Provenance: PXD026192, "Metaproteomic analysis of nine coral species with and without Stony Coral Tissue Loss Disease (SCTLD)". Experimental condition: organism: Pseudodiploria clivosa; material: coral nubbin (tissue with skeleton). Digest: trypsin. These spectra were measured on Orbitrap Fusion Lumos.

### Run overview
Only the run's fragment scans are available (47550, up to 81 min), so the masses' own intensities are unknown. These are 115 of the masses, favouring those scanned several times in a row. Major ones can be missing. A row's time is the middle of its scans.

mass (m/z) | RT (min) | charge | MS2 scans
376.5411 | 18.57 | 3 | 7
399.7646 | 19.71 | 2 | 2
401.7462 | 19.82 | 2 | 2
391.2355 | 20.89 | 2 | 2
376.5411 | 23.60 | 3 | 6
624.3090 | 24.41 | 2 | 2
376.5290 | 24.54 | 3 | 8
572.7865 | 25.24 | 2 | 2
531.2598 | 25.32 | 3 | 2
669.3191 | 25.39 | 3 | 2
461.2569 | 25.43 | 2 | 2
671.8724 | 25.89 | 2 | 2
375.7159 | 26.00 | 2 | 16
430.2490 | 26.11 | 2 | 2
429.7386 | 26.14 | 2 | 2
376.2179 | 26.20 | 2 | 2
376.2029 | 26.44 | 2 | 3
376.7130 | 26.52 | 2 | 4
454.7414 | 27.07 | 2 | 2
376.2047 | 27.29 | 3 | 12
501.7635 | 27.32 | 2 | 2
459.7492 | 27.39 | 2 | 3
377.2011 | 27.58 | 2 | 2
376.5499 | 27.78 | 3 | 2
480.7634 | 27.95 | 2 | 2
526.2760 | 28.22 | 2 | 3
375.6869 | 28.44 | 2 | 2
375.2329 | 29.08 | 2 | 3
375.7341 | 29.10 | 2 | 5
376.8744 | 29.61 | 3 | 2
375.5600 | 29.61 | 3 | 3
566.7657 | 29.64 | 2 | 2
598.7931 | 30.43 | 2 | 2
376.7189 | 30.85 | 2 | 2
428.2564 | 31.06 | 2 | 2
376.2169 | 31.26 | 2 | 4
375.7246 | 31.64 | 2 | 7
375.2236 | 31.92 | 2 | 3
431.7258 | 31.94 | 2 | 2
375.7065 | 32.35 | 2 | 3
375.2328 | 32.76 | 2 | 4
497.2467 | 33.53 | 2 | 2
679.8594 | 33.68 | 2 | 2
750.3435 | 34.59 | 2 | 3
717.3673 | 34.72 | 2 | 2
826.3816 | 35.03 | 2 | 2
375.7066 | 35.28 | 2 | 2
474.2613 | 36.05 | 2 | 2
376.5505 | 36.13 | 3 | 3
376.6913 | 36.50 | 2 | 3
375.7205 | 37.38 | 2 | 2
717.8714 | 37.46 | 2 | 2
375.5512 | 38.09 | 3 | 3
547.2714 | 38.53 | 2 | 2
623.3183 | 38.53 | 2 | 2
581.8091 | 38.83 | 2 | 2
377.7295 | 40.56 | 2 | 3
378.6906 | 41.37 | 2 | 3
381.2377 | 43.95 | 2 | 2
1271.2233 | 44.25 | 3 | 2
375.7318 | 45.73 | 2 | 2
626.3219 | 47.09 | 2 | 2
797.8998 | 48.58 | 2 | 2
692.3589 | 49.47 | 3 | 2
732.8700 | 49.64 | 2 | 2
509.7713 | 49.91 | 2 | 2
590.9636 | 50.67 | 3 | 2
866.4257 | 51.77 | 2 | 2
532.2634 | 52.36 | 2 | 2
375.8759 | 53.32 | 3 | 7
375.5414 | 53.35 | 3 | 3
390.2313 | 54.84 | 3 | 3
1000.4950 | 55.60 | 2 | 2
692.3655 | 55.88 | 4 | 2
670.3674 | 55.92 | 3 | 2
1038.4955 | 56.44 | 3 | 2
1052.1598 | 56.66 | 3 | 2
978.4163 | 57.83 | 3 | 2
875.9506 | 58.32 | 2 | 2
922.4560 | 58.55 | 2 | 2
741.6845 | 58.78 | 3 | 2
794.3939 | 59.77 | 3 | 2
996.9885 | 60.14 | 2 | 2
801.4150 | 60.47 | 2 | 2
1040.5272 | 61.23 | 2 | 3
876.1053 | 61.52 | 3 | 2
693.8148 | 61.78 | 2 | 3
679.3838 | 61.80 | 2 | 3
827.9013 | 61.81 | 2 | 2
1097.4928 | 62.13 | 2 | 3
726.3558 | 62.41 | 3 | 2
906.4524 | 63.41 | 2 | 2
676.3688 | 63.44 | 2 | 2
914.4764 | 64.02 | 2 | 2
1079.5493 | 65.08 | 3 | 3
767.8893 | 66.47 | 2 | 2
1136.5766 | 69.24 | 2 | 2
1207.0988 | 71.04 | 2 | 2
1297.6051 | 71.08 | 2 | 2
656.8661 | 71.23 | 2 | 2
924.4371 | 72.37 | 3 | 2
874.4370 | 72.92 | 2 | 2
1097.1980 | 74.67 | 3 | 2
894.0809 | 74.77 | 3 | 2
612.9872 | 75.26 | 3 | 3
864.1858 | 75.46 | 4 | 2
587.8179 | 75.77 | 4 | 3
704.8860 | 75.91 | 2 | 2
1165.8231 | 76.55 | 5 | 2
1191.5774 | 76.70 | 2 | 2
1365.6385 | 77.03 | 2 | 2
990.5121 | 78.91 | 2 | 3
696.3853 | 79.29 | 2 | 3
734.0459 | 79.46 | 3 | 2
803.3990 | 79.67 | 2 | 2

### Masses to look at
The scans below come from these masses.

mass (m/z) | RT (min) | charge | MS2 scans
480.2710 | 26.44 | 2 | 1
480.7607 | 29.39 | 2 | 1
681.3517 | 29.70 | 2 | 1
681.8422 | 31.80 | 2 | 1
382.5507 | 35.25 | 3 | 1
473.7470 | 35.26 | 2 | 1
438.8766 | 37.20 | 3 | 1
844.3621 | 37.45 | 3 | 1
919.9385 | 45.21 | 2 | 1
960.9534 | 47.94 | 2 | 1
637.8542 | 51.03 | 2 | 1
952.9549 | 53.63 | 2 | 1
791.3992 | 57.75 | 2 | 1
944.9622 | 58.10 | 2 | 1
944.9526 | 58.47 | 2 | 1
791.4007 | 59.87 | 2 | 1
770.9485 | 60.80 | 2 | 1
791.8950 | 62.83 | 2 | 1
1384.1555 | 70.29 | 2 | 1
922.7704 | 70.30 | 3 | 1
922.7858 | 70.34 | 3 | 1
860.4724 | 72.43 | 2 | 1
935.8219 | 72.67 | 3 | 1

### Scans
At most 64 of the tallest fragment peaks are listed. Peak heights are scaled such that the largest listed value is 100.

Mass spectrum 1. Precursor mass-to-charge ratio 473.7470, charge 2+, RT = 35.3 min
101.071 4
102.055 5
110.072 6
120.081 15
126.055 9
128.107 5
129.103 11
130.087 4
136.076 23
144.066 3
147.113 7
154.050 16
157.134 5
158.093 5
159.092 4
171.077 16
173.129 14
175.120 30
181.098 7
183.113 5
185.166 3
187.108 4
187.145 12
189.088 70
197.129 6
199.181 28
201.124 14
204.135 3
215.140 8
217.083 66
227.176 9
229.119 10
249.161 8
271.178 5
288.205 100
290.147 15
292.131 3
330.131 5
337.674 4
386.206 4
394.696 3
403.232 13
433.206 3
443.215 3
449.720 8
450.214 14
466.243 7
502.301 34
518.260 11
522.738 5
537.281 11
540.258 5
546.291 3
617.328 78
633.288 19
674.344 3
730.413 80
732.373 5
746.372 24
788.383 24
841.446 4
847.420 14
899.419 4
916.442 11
Matched peaks: 175.120: y1, 288.205: y2, 403.232: y3, 502.301: y4, 617.328: y5, 730.413: y6, 217.083: b2, 158.093: y1-NH3, 271.178: y2-NH3, 386.206: y3-NH3, 841.446: y7-H2O, 189.088: a2, 201.124: int ID-CO, 229.119: int ID, 330.131: int DVN[Deamidated], 443.215: int IDVN[Deamidated], 102.055: imm. E
Sequence: SEIDVN[Deamidated]LR
Assignment confidence: 99%
Alternative assignments: none

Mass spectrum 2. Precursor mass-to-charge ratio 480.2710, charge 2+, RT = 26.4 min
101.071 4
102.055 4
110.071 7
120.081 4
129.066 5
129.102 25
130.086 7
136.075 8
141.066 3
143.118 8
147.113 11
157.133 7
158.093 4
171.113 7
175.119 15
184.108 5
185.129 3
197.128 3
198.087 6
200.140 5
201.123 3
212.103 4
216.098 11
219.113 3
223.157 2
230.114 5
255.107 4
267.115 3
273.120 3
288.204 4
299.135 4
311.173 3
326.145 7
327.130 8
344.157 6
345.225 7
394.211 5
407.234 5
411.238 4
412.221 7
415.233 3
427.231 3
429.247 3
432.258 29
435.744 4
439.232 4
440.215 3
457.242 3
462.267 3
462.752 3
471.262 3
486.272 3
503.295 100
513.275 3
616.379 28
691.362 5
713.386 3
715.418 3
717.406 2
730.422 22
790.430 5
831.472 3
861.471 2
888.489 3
Matched peaks: 175.119: y1, 288.204: y2, 345.225: y3, 432.258: y4, 503.295: y5, 616.379: y6, 730.422: y7, 831.472: y8, 888.489: y9, 129.066: b2, 230.114: b3, 344.157: b4, 457.242: b5, 158.093: y1-NH3, 415.233: y4-NH3, 486.272: y5-NH3, 407.234: y8-H2O(2+), 435.744: y9-H2O(2+), 212.103: b3-H2O, 326.145: b4-H2O, 327.130: b4-NH3, 439.232: b5-H2O, 440.215: b5-NH3, 101.071: a2, 429.247: a5, 471.262: parent-H2O(2+), 143.118: int GL-CO, 157.133: int IA-CO, 171.113: int GL, 185.129: int IA, 198.087: int TN-H2O, 216.098: int TN, 255.107: int GTN-H2O, 273.120: int GTN
Sequence: AGTNIASGLR
Assignment confidence: 90%
Alternative assignments: none

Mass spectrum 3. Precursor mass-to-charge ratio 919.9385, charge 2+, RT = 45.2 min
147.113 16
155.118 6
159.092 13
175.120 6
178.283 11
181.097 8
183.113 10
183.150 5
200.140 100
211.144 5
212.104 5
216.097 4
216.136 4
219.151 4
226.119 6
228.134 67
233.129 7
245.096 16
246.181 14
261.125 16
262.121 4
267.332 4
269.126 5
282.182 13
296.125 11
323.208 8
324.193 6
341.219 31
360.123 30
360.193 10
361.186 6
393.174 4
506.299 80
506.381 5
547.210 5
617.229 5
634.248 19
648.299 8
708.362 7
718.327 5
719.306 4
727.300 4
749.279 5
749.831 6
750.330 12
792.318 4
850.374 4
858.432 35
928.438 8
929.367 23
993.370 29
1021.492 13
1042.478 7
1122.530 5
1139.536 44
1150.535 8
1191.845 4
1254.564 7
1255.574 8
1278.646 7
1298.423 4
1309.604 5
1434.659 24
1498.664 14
Matched peaks: 147.113: y1, 246.181: y2, 506.299: y4, 708.362: y6, 928.438: y8, 1042.478: y9, 1139.536: y10, 1254.564: y11, 1498.664: y13, 749.831: y13(2+), 228.134: b2, 341.219: b3, 1434.659: y13-CH4SO, 323.208: b3-H2O, 324.193: b3-NH3, 200.140: a2, 183.150: int IP-CO, 211.144: int IP, 212.104: int PN, 233.129: int PY-CO, 245.096: int PM[Oxidation], 261.125: int PY, 269.126: int PNG, 360.123: int PM[Oxidation]D, 360.193: int PYV, 634.248: int PNGYSD, 1255.574: y11 iso1
Sequence: NLIPM[Oxidation]DPNGYSDPYVK
Assignment confidence: 99%
Alternative assignments: none

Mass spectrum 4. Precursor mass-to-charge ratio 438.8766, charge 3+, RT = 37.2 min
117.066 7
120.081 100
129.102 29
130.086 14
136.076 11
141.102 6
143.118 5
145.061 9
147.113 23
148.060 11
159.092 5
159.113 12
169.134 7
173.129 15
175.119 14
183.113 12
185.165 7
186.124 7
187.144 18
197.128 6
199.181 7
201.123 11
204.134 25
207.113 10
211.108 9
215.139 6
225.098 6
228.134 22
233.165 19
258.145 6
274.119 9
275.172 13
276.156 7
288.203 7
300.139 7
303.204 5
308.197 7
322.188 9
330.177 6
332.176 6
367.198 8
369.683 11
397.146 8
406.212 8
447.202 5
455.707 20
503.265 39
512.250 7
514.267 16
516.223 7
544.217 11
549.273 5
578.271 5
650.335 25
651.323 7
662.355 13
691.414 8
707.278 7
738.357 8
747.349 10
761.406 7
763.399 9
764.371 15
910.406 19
Matched peaks: 147.113: y1, 204.134: y2, 367.198: y3, 514.267: y4, 651.323: y5, 738.357: y6, 369.683: y6(2+), 910.406: y8, 455.707: y8(2+), 512.250: y9(2+), 145.061: b2, 129.102: y1-H2O, 130.086: y1-NH3, 186.124: y2-H2O, 274.119: b3-H2O, 117.066: a2, 397.146: int GDSH, 120.081: imm. F, 136.076: imm. Y
Sequence: GSFLGDSHFYGK
Assignment confidence: 99%
Alternative assignments: none

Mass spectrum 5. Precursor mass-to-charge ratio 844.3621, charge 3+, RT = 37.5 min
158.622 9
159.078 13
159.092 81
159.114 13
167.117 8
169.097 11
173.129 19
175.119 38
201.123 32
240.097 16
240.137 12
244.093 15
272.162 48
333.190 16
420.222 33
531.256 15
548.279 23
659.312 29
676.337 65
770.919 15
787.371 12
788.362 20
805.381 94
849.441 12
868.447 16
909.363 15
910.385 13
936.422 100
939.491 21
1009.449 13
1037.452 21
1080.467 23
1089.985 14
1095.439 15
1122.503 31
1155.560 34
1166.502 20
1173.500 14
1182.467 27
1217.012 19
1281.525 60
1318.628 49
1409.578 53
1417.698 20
Matched peaks: 175.119: y1, 333.190: y3, 420.222: y4, 548.279: y5, 676.337: y6, 805.381: y7, 936.422: y8, 1122.503: y9, 1037.452: b9, 1166.502: b10, 1281.525: b11, 1409.578: b12, 531.256: y5-NH3, 659.312: y6-NH3, 787.371: y7-H2O, 788.362: y7-NH3, 169.097: b2-H2O, 159.114: a2, 159.078: int SA, 244.093: int DQ, 159.092: imm. W
Sequence: VSTDYRDAEEDQWMEQQSSAR
Assignment confidence: 99%
Alternative assignments: none

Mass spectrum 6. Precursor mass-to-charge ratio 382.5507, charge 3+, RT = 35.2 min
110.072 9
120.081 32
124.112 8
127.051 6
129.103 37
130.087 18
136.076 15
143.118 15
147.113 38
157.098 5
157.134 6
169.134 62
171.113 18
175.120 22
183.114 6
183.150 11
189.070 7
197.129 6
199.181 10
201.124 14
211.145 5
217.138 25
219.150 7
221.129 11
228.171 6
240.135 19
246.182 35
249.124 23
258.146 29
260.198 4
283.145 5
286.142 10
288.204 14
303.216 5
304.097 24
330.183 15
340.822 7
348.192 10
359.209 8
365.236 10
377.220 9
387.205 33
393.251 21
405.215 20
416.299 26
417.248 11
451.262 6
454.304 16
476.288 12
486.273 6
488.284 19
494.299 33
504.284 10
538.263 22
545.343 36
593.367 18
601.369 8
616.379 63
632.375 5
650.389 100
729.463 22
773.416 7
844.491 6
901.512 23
Matched peaks: 147.113: y1, 303.216: y2, 416.299: y3, 545.343: y4, 616.379: y5, 729.463: y6, 365.236: y6(2+), 844.491: y7, 901.512: y8, 451.262: y8(2+), 129.103: y1-H2O, 130.087: y1-NH3, 217.138: a2, 286.142: int GDL, 304.097: int MGD
Sequence: LMGDLAQ[Deamidated]LRK
Assignment confidence: 99%
Alternative assignments: none

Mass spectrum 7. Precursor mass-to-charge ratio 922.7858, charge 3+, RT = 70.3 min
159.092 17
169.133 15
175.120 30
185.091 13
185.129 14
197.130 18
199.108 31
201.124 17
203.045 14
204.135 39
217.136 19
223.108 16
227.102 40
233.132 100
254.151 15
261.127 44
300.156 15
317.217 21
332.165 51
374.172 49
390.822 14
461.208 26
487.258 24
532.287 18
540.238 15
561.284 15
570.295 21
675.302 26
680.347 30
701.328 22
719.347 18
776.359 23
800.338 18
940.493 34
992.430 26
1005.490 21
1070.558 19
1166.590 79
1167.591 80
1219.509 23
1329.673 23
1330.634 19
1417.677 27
Matched peaks: 204.135: y2, 317.217: y3, 680.347: y6, 940.493: y8, 1166.590: y10, 1329.673: y11, 261.127: b2, 332.165: b3, 461.208: b4, 675.302: b6, 776.359: b7, 197.130: b2-CH4SO, 1219.509: b12-NH3, 233.132: a2, 185.129: int IA, 199.108: int PE-CO, 201.124: int IS, 227.102: int PE, 300.156: int AEV, 374.172: int PEF, 487.258: int PEFL, 719.347: int PEFLTM, 1167.591: y10 iso1
Sequence: M[Oxidation]IAEVDTTNSGTISYPEFLTMMLGK at M+1
Assignment confidence: 55%
Alternative assignments: M[Oxidation]IAEVDTTN[Deamidated]SGTISYPEFLTMMLGK, 30%
The extra dalton could be deamidation or an isotope peak.

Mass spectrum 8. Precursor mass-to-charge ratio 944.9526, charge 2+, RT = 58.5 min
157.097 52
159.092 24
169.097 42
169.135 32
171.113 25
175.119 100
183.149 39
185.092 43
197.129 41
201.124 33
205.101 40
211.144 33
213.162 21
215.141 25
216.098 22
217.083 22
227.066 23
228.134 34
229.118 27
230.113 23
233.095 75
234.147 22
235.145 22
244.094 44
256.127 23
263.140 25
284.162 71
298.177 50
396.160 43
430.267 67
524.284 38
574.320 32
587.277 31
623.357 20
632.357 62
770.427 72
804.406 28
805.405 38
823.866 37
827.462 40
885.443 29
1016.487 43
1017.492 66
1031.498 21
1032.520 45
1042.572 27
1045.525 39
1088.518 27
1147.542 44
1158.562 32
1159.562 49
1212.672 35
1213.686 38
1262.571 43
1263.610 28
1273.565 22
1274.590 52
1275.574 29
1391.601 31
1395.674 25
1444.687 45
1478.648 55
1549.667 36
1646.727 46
Matched peaks: 234.147: y2, 430.267: y4, 574.320: y6, 827.462: y9, 1045.525: y11, 233.095: b2, 396.160: b3, 205.101: a2
Sequence: TMYVMAFSMGPVGSPVSK
Assignment confidence: 90%
Alternative assignments: none

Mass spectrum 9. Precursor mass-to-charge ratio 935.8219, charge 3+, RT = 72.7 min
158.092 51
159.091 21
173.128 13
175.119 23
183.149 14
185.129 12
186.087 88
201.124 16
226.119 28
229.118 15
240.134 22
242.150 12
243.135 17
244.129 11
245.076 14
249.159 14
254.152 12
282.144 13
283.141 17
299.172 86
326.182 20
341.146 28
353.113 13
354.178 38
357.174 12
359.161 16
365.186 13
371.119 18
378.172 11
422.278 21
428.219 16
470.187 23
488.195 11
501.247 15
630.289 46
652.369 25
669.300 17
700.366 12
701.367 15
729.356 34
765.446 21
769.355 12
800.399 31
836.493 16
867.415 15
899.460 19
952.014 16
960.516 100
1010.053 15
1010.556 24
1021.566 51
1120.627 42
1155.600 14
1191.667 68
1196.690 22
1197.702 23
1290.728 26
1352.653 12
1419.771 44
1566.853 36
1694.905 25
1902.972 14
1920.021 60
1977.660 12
Matched peaks: 422.278: y3, 652.369: y5, 765.446: y6, 836.493: y7, 1021.566: y9, 1120.627: y10, 1191.667: y11, 1290.728: y12, 1419.771: y13, 1566.853: y14, 1694.905: y16, 1920.021: y19, 960.516: y19(2+), 1010.053: y20(2+), 186.087: b2, 299.172: b3, 428.219: b4, 1902.972: y19-NH3, 952.014: y19-NH3(2+), 282.144: b3-NH3, 867.415: b9-H2O, 158.092: a2, 185.129: int AI, 201.124: int EV-CO, 226.119: int PGA, 229.118: int EV, 243.135: int IE, 244.129: int GSV, 245.076: int ED, 254.152: int VPG, 283.141: int PGAG, 354.178: int PGAGA, 501.247: int PGAGAF, 1010.556: y20(2+) iso1
Sequence: NAIEDGSVVPGAGAFEVAVNAALTEFKK at M+1
Assignment confidence: 99%
Alternative assignments: none

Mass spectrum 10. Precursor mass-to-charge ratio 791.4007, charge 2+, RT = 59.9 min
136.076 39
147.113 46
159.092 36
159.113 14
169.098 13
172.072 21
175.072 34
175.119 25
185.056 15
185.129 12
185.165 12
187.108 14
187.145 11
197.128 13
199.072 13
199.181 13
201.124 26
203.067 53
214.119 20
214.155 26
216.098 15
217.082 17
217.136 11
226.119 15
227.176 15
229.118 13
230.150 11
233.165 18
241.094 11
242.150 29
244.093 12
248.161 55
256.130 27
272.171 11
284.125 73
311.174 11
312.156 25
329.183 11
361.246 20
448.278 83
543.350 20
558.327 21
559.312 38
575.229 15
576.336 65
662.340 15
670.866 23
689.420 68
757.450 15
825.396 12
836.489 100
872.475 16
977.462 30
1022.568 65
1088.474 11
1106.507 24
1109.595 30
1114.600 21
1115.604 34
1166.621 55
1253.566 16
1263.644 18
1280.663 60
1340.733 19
Matched peaks: 147.113: y1, 248.161: y2, 361.246: y3, 448.278: y4, 576.336: y5, 689.420: y6, 836.489: y7, 1022.568: y8, 1109.595: y9, 1166.621: y10, 1280.663: y11, 203.067: b2, 230.150: y2-H2O, 558.327: y5-H2O, 559.312: y5-NH3, 1263.644: y11-NH3, 185.056: b2-H2O, 284.125: b3-H2O, 175.072: a2, 159.113: int SV-CO, 169.098: int SV-H2O, 172.072: int NG, 187.108: int SV, 201.124: int SL, 214.119: int VN, 214.155: int IQ-CO, 216.098: int QS, 242.150: int IQ, 311.174: int IQS-H2O, 329.183: int IQS, 159.092: imm. W
Sequence: N[Deamidated]SVNGSWFIQSLTK
Assignment confidence: 98%
Alternative assignments: none

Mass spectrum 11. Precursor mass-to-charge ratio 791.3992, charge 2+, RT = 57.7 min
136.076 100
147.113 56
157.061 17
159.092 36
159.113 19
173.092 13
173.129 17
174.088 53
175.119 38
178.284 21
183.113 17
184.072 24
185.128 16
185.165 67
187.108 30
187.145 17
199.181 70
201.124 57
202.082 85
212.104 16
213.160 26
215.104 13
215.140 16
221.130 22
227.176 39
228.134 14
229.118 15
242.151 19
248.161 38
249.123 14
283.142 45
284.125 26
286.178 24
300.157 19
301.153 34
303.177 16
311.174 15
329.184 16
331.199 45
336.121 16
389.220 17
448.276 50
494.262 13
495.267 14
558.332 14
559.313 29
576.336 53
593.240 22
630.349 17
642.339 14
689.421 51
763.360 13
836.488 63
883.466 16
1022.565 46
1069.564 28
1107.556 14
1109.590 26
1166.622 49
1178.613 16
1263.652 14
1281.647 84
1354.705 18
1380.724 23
Same precursor as scan 10, but 2 min earlier. A modification may sit on another residue here, which would move the fragments between the two sites. Recurring here: scan 10's y2, y4, y5, y6, y7, y8, y9 and y10.
Matched peaks: 147.113: y1, 248.161: y2, 448.276: y4, 576.336: y5, 689.421: y6, 836.488: y7, 1022.565: y8, 1109.590: y9, 1166.622: y10, 1281.647: y11, 1380.724: y12, 202.082: b2, 301.153: b3, 559.313: y5-NH3, 184.072: b2-H2O, 283.142: b3-H2O, 284.125: b3-NH3, 174.088: a2, 159.113: int SV-CO, 173.129: int SL-CO, 183.113: int SL-H2O, 187.108: int SV, 187.145: int LT-CO, 201.124: int SL, 215.104: int VN[Deamidated], 215.140: int LT, 242.151: int IQ, 311.174: int IQS-H2O, 329.184: int IQS, 389.220: int FIQ, 159.092: imm. W
Sequence: NSVN[Deamidated]GSWFIQSLTK
Assignment confidence: 99%
Alternative assignments: none

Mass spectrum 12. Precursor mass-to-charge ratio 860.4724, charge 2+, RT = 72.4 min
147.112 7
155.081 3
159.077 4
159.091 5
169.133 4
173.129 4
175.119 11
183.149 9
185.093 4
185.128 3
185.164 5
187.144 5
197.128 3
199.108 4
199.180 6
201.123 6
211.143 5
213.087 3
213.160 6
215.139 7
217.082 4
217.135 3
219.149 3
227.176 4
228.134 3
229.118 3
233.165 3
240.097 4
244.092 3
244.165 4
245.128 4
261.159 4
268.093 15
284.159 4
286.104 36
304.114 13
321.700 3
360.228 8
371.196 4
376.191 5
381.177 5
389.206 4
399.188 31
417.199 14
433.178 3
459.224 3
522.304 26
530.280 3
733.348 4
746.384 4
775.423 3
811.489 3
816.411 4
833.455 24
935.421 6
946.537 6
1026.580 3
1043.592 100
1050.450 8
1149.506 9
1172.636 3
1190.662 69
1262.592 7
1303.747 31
Matched peaks: 175.119: y1, 522.304: y4, 833.455: y7, 946.537: y8, 1043.592: y9, 1190.662: y10, 1303.747: y11, 304.114: b3, 417.199: b4, 530.280: b5, 245.128: y2-NH3, 1172.636: y10-H2O, 286.104: b3-H2O, 399.188: b4-H2O, 389.206: a4, 169.133: int PV-CO, 173.129: int LS-CO, 183.149: int PL-CO, 187.144: int TI-CO, 197.128: int PV, 199.180: int II-CO, 201.123: int LS, 211.143: int PL, 215.139: int TI, 227.176: int II, 233.165: int IF-CO, 261.159: int IF, 459.224: int PVDF
Sequence: N[Deamidated]STIIFPLPVDFLSR
Assignment confidence: 98%
Alternative assignments: none

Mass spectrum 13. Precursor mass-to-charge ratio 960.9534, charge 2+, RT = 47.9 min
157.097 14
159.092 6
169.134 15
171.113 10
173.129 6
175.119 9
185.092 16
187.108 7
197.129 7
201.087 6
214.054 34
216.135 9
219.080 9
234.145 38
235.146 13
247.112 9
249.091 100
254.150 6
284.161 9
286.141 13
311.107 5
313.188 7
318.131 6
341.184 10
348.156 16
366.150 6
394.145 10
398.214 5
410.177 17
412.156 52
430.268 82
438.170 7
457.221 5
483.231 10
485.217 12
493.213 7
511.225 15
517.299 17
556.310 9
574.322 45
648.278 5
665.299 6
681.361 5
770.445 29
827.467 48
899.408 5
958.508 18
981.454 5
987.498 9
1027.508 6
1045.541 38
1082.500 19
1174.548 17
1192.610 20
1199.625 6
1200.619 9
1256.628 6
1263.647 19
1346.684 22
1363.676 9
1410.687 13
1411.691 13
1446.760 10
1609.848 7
Compared with scan 8, the neutral mass is about 32.00 Da heavier. The peaks in common include that scan's y2, y4, y6, y9 and y11.
Matched peaks: 234.145: y2, 430.268: y4, 517.299: y5, 574.322: y6, 770.445: y8, 827.467: y9, 958.508: y10, 1045.541: y11, 1192.610: y12, 1263.647: y13, 1410.687: y14, 249.091: b2, 412.156: b3, 511.225: b4, 216.135: y2-H2O, 556.310: y6-H2O, 1346.684: y14-CH4SO, 185.092: b2-CH4SO, 348.156: b3-CH4SO, 394.145: b3-H2O, 493.213: b4-H2O, 665.299: b6-CH4SO, 899.408: b8-CH4SO, 483.231: a4, 157.097: int VG, 169.134: int PV-CO, 187.108: int VS, 197.129: int PV, 219.080: int M[Oxidation]A, 247.112: int VM[Oxidation], 254.150: int GPV, 284.161: int SPV, 311.107: int M[Oxidation]Y, 341.184: int PVGS, 366.150: int M[Oxidation]AF, 410.177: int M[Oxidation]YV, 1411.691: y14 iso1
Sequence: TM[Oxidation]YVM[Oxidation]AFSMGPVGSPVSK
Assignment confidence: 99%
Alternative assignments: none

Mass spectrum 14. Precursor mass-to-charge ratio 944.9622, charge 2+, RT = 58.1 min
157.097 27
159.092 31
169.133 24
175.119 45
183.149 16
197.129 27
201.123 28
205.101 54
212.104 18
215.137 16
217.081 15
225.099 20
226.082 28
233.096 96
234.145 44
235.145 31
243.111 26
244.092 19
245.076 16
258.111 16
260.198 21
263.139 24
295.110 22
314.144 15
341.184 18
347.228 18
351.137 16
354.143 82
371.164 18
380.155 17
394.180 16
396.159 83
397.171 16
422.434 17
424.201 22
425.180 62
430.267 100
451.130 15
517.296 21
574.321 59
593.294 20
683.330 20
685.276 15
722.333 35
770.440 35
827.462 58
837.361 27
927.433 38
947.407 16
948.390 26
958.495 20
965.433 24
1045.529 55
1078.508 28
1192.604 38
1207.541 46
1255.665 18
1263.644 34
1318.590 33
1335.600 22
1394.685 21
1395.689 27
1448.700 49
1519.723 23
The same precursor as scan 8 and at about the same time. Recurring here: that scan's b2, b3, y2, y4, y6, y9 and y11.
Matched peaks: 234.145: y2, 430.267: y4, 517.296: y5, 574.321: y6, 770.440: y8, 827.462: y9, 958.495: y10, 1045.529: y11, 1192.604: y12, 1263.644: y13, 1394.685: y14, 233.096: b2, 396.159: b3, 205.101: a2, 341.184: int PVGS, 394.180: int MYV, 1395.689: y14 iso1
Sequence: TMYVMAFSMGPVGSPVSK
Assignment confidence: 90%
Alternative assignments: none

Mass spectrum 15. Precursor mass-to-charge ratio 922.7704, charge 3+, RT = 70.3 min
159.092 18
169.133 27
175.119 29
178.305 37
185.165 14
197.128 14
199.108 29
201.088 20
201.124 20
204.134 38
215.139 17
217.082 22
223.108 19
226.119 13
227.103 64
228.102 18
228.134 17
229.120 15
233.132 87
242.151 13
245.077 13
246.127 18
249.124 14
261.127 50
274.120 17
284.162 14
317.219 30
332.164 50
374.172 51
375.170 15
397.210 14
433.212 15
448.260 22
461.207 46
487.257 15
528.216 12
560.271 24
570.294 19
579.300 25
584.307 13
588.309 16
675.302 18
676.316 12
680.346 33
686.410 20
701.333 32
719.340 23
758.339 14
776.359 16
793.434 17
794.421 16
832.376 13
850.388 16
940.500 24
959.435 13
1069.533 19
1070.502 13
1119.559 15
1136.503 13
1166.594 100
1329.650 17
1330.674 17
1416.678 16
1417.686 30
Matched peaks: 204.134: y2, 317.219: y3, 448.260: y4, 579.300: y5, 680.346: y6, 793.434: y7, 940.500: y8, 1069.533: y9, 1166.594: y10, 1329.650: y11, 1416.678: y12, 261.127: b2, 332.164: b3, 461.207: b4, 560.271: b5, 675.302: b6, 776.359: b7, 197.128: b2-CH4SO, 397.210: b4-CH4SO, 758.339: b7-H2O, 233.132: a2, 433.212: a4, 199.108: int PE-CO, 201.088: int AE, 201.124: int IS, 215.139: int TI, 217.082: int DT, 227.103: int PE, 229.120: int EV, 374.172: int PEF, 487.257: int PEFL, 719.340: int PEFLTM
Sequence: M[Oxidation]IAEVDTTN[Deamidated]SGTISYPEFLTMMLGK
Assignment confidence: 80%
Alternative assignments: M[Oxidation]IAEVDTTNSGTISYPEFLTMMLGK at M+1, 10%
The extra dalton could be deamidation or an isotope peak.

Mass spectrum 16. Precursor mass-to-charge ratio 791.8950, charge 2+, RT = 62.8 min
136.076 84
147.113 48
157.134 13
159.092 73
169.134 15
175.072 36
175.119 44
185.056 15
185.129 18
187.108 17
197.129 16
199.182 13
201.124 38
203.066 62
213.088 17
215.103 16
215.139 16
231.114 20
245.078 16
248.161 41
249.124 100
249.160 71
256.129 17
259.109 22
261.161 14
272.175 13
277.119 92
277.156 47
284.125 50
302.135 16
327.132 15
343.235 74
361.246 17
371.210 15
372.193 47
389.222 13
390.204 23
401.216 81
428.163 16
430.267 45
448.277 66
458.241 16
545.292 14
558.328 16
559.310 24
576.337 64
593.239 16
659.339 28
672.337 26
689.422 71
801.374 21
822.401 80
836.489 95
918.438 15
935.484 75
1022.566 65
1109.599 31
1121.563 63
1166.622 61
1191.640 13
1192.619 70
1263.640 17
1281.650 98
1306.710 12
Compared with scan 10, this peptide measures about 0.99 Da heavier. Recurring here: that scan's y3, y4, y5, y6, y7, y8, y9 and y10. Shifted by that mass: scan 10's y11 to 1281.650.
Matched peaks: 147.113: y1, 248.161: y2, 361.246: y3, 448.277: y4, 576.337: y5, 689.422: y6, 836.489: y7, 1022.566: y8, 1109.599: y9, 1166.622: y10, 1281.650: y11, 203.066: b2, 302.135: b3, 343.235: y3-H2O, 430.267: y4-H2O, 558.328: y5-H2O, 559.310: y5-NH3, 1263.640: y11-H2O, 185.056: b2-H2O, 284.125: b3-H2O, 175.072: a2, 187.108: int SV, 197.129: int LT-H2O, 201.124: int SL, 215.103: int VN[Deamidated], 215.139: int LT, 261.161: int FI, 389.222: int FIQ, 159.092: imm. W
Sequence: N[Deamidated]SVN[Deamidated]GSWFIQSLTK
Assignment confidence: 95%
Alternative assignments: none

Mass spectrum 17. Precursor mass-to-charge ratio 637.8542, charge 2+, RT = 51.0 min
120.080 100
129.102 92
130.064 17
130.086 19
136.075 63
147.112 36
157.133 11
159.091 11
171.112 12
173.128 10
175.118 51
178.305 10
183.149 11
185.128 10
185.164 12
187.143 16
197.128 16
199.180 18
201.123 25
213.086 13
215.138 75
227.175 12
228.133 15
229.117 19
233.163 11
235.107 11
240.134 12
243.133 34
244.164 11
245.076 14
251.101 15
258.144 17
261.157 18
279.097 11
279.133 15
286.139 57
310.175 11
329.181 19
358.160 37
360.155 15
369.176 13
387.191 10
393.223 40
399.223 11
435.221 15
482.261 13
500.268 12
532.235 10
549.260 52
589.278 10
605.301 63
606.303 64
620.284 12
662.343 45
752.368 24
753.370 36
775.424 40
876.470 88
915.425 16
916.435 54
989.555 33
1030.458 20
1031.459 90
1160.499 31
Matched peaks: none
Sequence: unassigned

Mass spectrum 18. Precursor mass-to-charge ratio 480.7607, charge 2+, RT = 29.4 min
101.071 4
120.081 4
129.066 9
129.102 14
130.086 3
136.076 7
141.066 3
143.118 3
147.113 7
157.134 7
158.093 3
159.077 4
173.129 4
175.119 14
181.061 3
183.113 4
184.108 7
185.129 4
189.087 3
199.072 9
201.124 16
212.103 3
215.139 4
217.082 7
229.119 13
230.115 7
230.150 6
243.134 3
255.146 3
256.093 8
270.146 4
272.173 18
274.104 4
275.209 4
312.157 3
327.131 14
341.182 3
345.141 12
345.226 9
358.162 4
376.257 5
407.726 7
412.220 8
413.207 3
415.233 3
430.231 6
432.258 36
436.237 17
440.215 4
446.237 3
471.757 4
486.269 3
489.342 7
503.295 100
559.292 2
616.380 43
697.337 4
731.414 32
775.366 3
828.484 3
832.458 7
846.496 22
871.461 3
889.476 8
Against scan 2, this peptide measures about 0.98 Da heavier. Recurring here: scan 2's b2, b3, y1, y3, y4, y5 and y6. Moved by the same mass: scan 2's b4 to 345.141, y7 to 731.414, y8 to 832.458, y9 to 889.476.
Matched peaks: 175.119: y1, 345.226: y3, 432.258: y4, 503.295: y5, 616.380: y6, 731.414: y7, 832.458: y8, 889.476: y9, 129.066: b2, 230.115: b3, 345.141: b4, 158.093: y1-NH3, 415.233: y4-NH3, 486.269: y5-NH3, 407.726: y8-H2O(2+), 871.461: y9-H2O, 436.237: y9-H2O(2+), 212.103: b3-H2O, 327.131: b4-H2O, 440.215: b5-H2O, 101.071: a2, 471.757: parent-H2O(2+), 141.066: int GT-H2O, 157.134: int IA-CO, 159.077: int GT, 185.129: int IA, 189.087: int TN[Deamidated]-CO, 199.072: int TN[Deamidated]-H2O, 201.124: int N[Deamidated]I-CO, 217.082: int TN[Deamidated], 229.119: int N[Deamidated]I, 256.093: int GTN[Deamidated]-H2O, 274.104: int GTN[Deamidated]
Sequence: AGTN[Deamidated]IASGLR
Assignment confidence: 99%
Alternative assignments: none

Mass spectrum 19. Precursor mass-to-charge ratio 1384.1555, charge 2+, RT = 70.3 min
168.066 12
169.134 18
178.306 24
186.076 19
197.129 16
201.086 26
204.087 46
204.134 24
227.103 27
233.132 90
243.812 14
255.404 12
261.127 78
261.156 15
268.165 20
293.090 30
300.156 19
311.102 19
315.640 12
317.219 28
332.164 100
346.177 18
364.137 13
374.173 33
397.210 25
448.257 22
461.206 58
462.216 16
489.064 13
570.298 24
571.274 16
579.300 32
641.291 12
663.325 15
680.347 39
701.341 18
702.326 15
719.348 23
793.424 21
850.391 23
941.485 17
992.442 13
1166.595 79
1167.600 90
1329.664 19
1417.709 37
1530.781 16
Matched peaks: 204.134: y2, 317.219: y3, 448.257: y4, 579.300: y5, 680.347: y6, 793.424: y7, 1166.595: y10, 1329.664: y11, 261.127: b2, 332.164: b3, 461.206: b4, 663.325: y6-NH3, 197.129: b2-CH4SO, 268.165: b3-CH4SO, 397.210: b4-CH4SO, 233.132: a2, 201.086: int AE, 227.103: int PE, 300.156: int AEV, 346.177: int LTM, 364.137: int TMM, 374.173: int PEF, 719.348: int PEFLTM, 1167.600: y10 iso1
Sequence: M[Oxidation]IAEVDTTN[Deamidated]SGTISYPEFLTMMLGK at M+1
Assignment confidence: 75%
Alternative assignments: M[Oxidation]IAEVDTTNSGTISYPEFLTMMLGK at M+2, 10%
The extra dalton could be deamidation or an isotope peak.

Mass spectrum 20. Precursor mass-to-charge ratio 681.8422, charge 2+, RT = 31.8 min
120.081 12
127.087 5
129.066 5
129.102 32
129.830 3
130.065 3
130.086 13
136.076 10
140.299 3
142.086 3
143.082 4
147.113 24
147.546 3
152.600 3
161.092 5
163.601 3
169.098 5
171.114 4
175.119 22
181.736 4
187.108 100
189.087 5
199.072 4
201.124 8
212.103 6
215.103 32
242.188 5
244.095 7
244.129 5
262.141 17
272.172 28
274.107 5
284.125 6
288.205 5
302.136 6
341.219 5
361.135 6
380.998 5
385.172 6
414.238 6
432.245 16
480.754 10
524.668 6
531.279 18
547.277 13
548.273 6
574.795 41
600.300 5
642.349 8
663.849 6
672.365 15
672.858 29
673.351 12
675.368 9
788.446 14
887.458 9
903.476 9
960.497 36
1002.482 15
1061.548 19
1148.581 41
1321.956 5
Matched peaks: 147.113: y1, 262.141: y2, 432.245: y4, 547.277: y5, 675.368: y6, 788.446: y7, 903.476: y8, 960.497: y9, 480.754: y9(2+), 1061.548: y10, 531.279: y10(2+), 1148.581: y11, 574.795: y11(2+), 215.103: b2, 302.136: b3, 1002.482: b10, 129.102: y1-H2O, 130.086: y1-NH3, 244.129: y2-H2O, 414.238: y4-H2O, 284.125: b3-H2O, 385.172: b4-H2O, 187.108: a2, 161.092: int ST-CO, 171.114: int AV, 189.087: int ST, 242.188: int LK, 361.135: int STGD
Sequence: DVSTGDLKDAVN[Deamidated]K
Assignment confidence: 99%
Alternative assignments: none

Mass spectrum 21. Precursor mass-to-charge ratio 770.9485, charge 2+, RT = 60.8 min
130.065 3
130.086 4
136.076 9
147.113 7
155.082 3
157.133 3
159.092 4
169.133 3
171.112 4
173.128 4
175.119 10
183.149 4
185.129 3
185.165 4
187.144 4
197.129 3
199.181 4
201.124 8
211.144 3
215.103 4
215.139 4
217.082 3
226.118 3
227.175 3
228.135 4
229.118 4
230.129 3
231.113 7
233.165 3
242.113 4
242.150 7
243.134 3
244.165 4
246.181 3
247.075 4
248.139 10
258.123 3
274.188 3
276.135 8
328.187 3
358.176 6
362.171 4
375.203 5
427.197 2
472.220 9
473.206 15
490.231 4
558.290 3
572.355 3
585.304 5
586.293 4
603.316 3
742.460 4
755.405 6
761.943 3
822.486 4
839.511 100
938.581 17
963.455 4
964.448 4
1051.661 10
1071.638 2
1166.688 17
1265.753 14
Matched peaks: 175.119: y1, 274.188: y2, 572.355: y5, 742.460: y7, 839.511: y8, 938.581: y9, 1051.661: y10, 1166.688: y11, 1265.753: y12, 276.135: b2, 375.203: b3, 490.231: b4, 603.316: b5, 822.486: y8-NH3, 258.123: b2-H2O, 358.176: b3-NH3, 472.220: b4-H2O, 473.206: b4-NH3, 585.304: b5-H2O, 586.293: b5-NH3, 248.139: a2, 761.943: parent-H2O(2+), 155.082: int PG, 169.133: int VP-CO, 171.112: int GI, 197.129: int VP, 201.124: int DL-CO, 215.103: int VD, 228.135: int VQ, 229.118: int DL, 328.187: int VDL, 362.171: int FVD
Sequence: QFVDLVPGIVQAVR
Assignment confidence: 99%
Alternative assignments: none

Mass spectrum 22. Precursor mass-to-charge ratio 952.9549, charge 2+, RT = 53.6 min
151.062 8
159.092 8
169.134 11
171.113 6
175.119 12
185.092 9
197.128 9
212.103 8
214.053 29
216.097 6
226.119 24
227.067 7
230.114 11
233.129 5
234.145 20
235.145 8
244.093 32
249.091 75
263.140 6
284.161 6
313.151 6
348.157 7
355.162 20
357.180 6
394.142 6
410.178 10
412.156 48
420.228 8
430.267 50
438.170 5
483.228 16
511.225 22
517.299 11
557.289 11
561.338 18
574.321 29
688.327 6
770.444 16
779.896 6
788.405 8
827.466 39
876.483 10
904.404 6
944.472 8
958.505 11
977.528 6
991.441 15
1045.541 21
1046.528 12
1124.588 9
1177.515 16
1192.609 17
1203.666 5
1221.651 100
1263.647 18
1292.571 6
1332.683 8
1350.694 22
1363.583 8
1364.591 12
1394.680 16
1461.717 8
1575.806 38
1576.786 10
Against scan 13, this peptide measures about 16.00 Da lighter. The peaks in common include scan 13's y5, y6, y8, y9, y10, y11, y12 and y13. Moved by the same mass: scan 13's y14 to 1394.680.
Matched peaks: 234.145: y2, 430.267: y4, 517.299: y5, 574.321: y6, 770.444: y8, 827.466: y9, 958.505: y10, 1045.541: y11, 1192.609: y12, 1263.647: y13, 1394.680: y14, 249.091: b2, 412.156: b3, 511.225: b4, 557.289: y6-NH3, 185.092: b2-CH4SO, 348.157: b3-CH4SO, 394.142: b3-H2O, 483.228: a4, 284.161: int SPV, 410.178: int M[Oxidation]YV
Sequence: TM[Oxidation]YVMAFSMGPVGSPVSK
Assignment confidence: 99%
Alternative assignments: none

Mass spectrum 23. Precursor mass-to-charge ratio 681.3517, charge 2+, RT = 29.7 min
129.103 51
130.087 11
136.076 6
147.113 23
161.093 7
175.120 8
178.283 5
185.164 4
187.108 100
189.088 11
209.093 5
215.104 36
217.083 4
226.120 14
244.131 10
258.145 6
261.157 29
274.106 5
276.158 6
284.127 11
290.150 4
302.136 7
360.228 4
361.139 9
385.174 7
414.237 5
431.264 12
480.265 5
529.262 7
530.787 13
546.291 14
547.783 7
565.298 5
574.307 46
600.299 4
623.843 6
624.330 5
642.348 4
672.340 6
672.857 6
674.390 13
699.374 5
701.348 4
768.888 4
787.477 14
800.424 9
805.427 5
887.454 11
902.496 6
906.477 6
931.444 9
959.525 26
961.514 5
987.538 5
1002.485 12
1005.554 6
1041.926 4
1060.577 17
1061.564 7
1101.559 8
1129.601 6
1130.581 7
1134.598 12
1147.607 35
Against scan 20, the neutral mass is about 0.98 Da lighter. Shared peaks include scan 20's b2, b3, b10 and y1. Moved by the same mass: scan 20's y2 to 261.157, y4 to 431.264, y5 to 546.291, y6 to 674.390, y7 to 787.477.
Matched peaks: 147.113: y1, 261.157: y2, 360.228: y3, 431.264: y4, 546.291: y5, 674.390: y6, 787.477: y7, 902.496: y8, 959.525: y9, 480.265: y9(2+), 1060.577: y10, 530.787: y10(2+), 1147.607: y11, 574.307: y11(2+), 623.843: y12(2+), 215.104: b2, 302.136: b3, 931.444: b9, 1002.485: b10, 1101.559: b11, 129.103: y1-H2O, 130.087: y1-NH3, 244.131: y2-NH3, 414.237: y4-NH3, 529.262: y5-NH3, 1129.601: y11-H2O, 1130.581: y11-NH3, 565.298: y11-H2O(2+), 284.127: b3-H2O, 385.174: b4-H2O, 187.108: a2, 672.340: parent-H2O(2+), 161.093: int ST-CO, 189.088: int ST, 274.106: int TGD, 361.139: int STGD
Sequence: DVSTGDLKDAVNK
Assignment confidence: 99%
Alternative assignments: none

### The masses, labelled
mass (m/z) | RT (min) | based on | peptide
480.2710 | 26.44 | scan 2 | AGTNIASGLR
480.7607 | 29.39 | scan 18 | AGTN[Deamidated]IASGLR
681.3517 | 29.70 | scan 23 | DVSTGDLKDAVNK
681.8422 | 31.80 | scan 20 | DVSTGDLKDAVN[Deamidated]K
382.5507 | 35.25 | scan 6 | LMGDLAQ[Deamidated]LRK
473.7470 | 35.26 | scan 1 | SEIDVN[Deamidated]LR
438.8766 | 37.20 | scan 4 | GSFLGDSHFYGK
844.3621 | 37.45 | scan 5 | VSTDYRDAEEDQWMEQQSSAR
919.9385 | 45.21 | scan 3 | NLIPM[Oxidation]DPNGYSDPYVK
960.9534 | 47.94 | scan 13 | TM[Oxidation]YVM[Oxidation]AFSMGPVGSPVSK
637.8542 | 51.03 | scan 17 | unknown
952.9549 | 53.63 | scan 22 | TM[Oxidation]YVMAFSMGPVGSPVSK
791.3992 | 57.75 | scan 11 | NSVN[Deamidated]GSWFIQSLTK
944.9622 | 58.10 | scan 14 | TMYVMAFSMGPVGSPVSK
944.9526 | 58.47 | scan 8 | TMYVMAFSMGPVGSPVSK
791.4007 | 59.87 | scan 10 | N[Deamidated]SVNGSWFIQSLTK
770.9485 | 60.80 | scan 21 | QFVDLVPGIVQAVR
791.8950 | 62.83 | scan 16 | N[Deamidated]SVN[Deamidated]GSWFIQSLTK
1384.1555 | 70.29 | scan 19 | M[Oxidation]IAEVDTTN[Deamidated]SGTISYPEFLTMMLGK at M+1 (uncertain)
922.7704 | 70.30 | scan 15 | M[Oxidation]IAEVDTTN[Deamidated]SGTISYPEFLTMMLGK (uncertain)
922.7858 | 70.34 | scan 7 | M[Oxidation]IAEVDTTNSGTISYPEFLTMMLGK at M+1 (uncertain)
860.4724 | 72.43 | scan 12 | N[Deamidated]STIIFPLPVDFLSR
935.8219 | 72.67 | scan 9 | NAIEDGSVVPGAGAFEVAVNAALTEFKK at M+1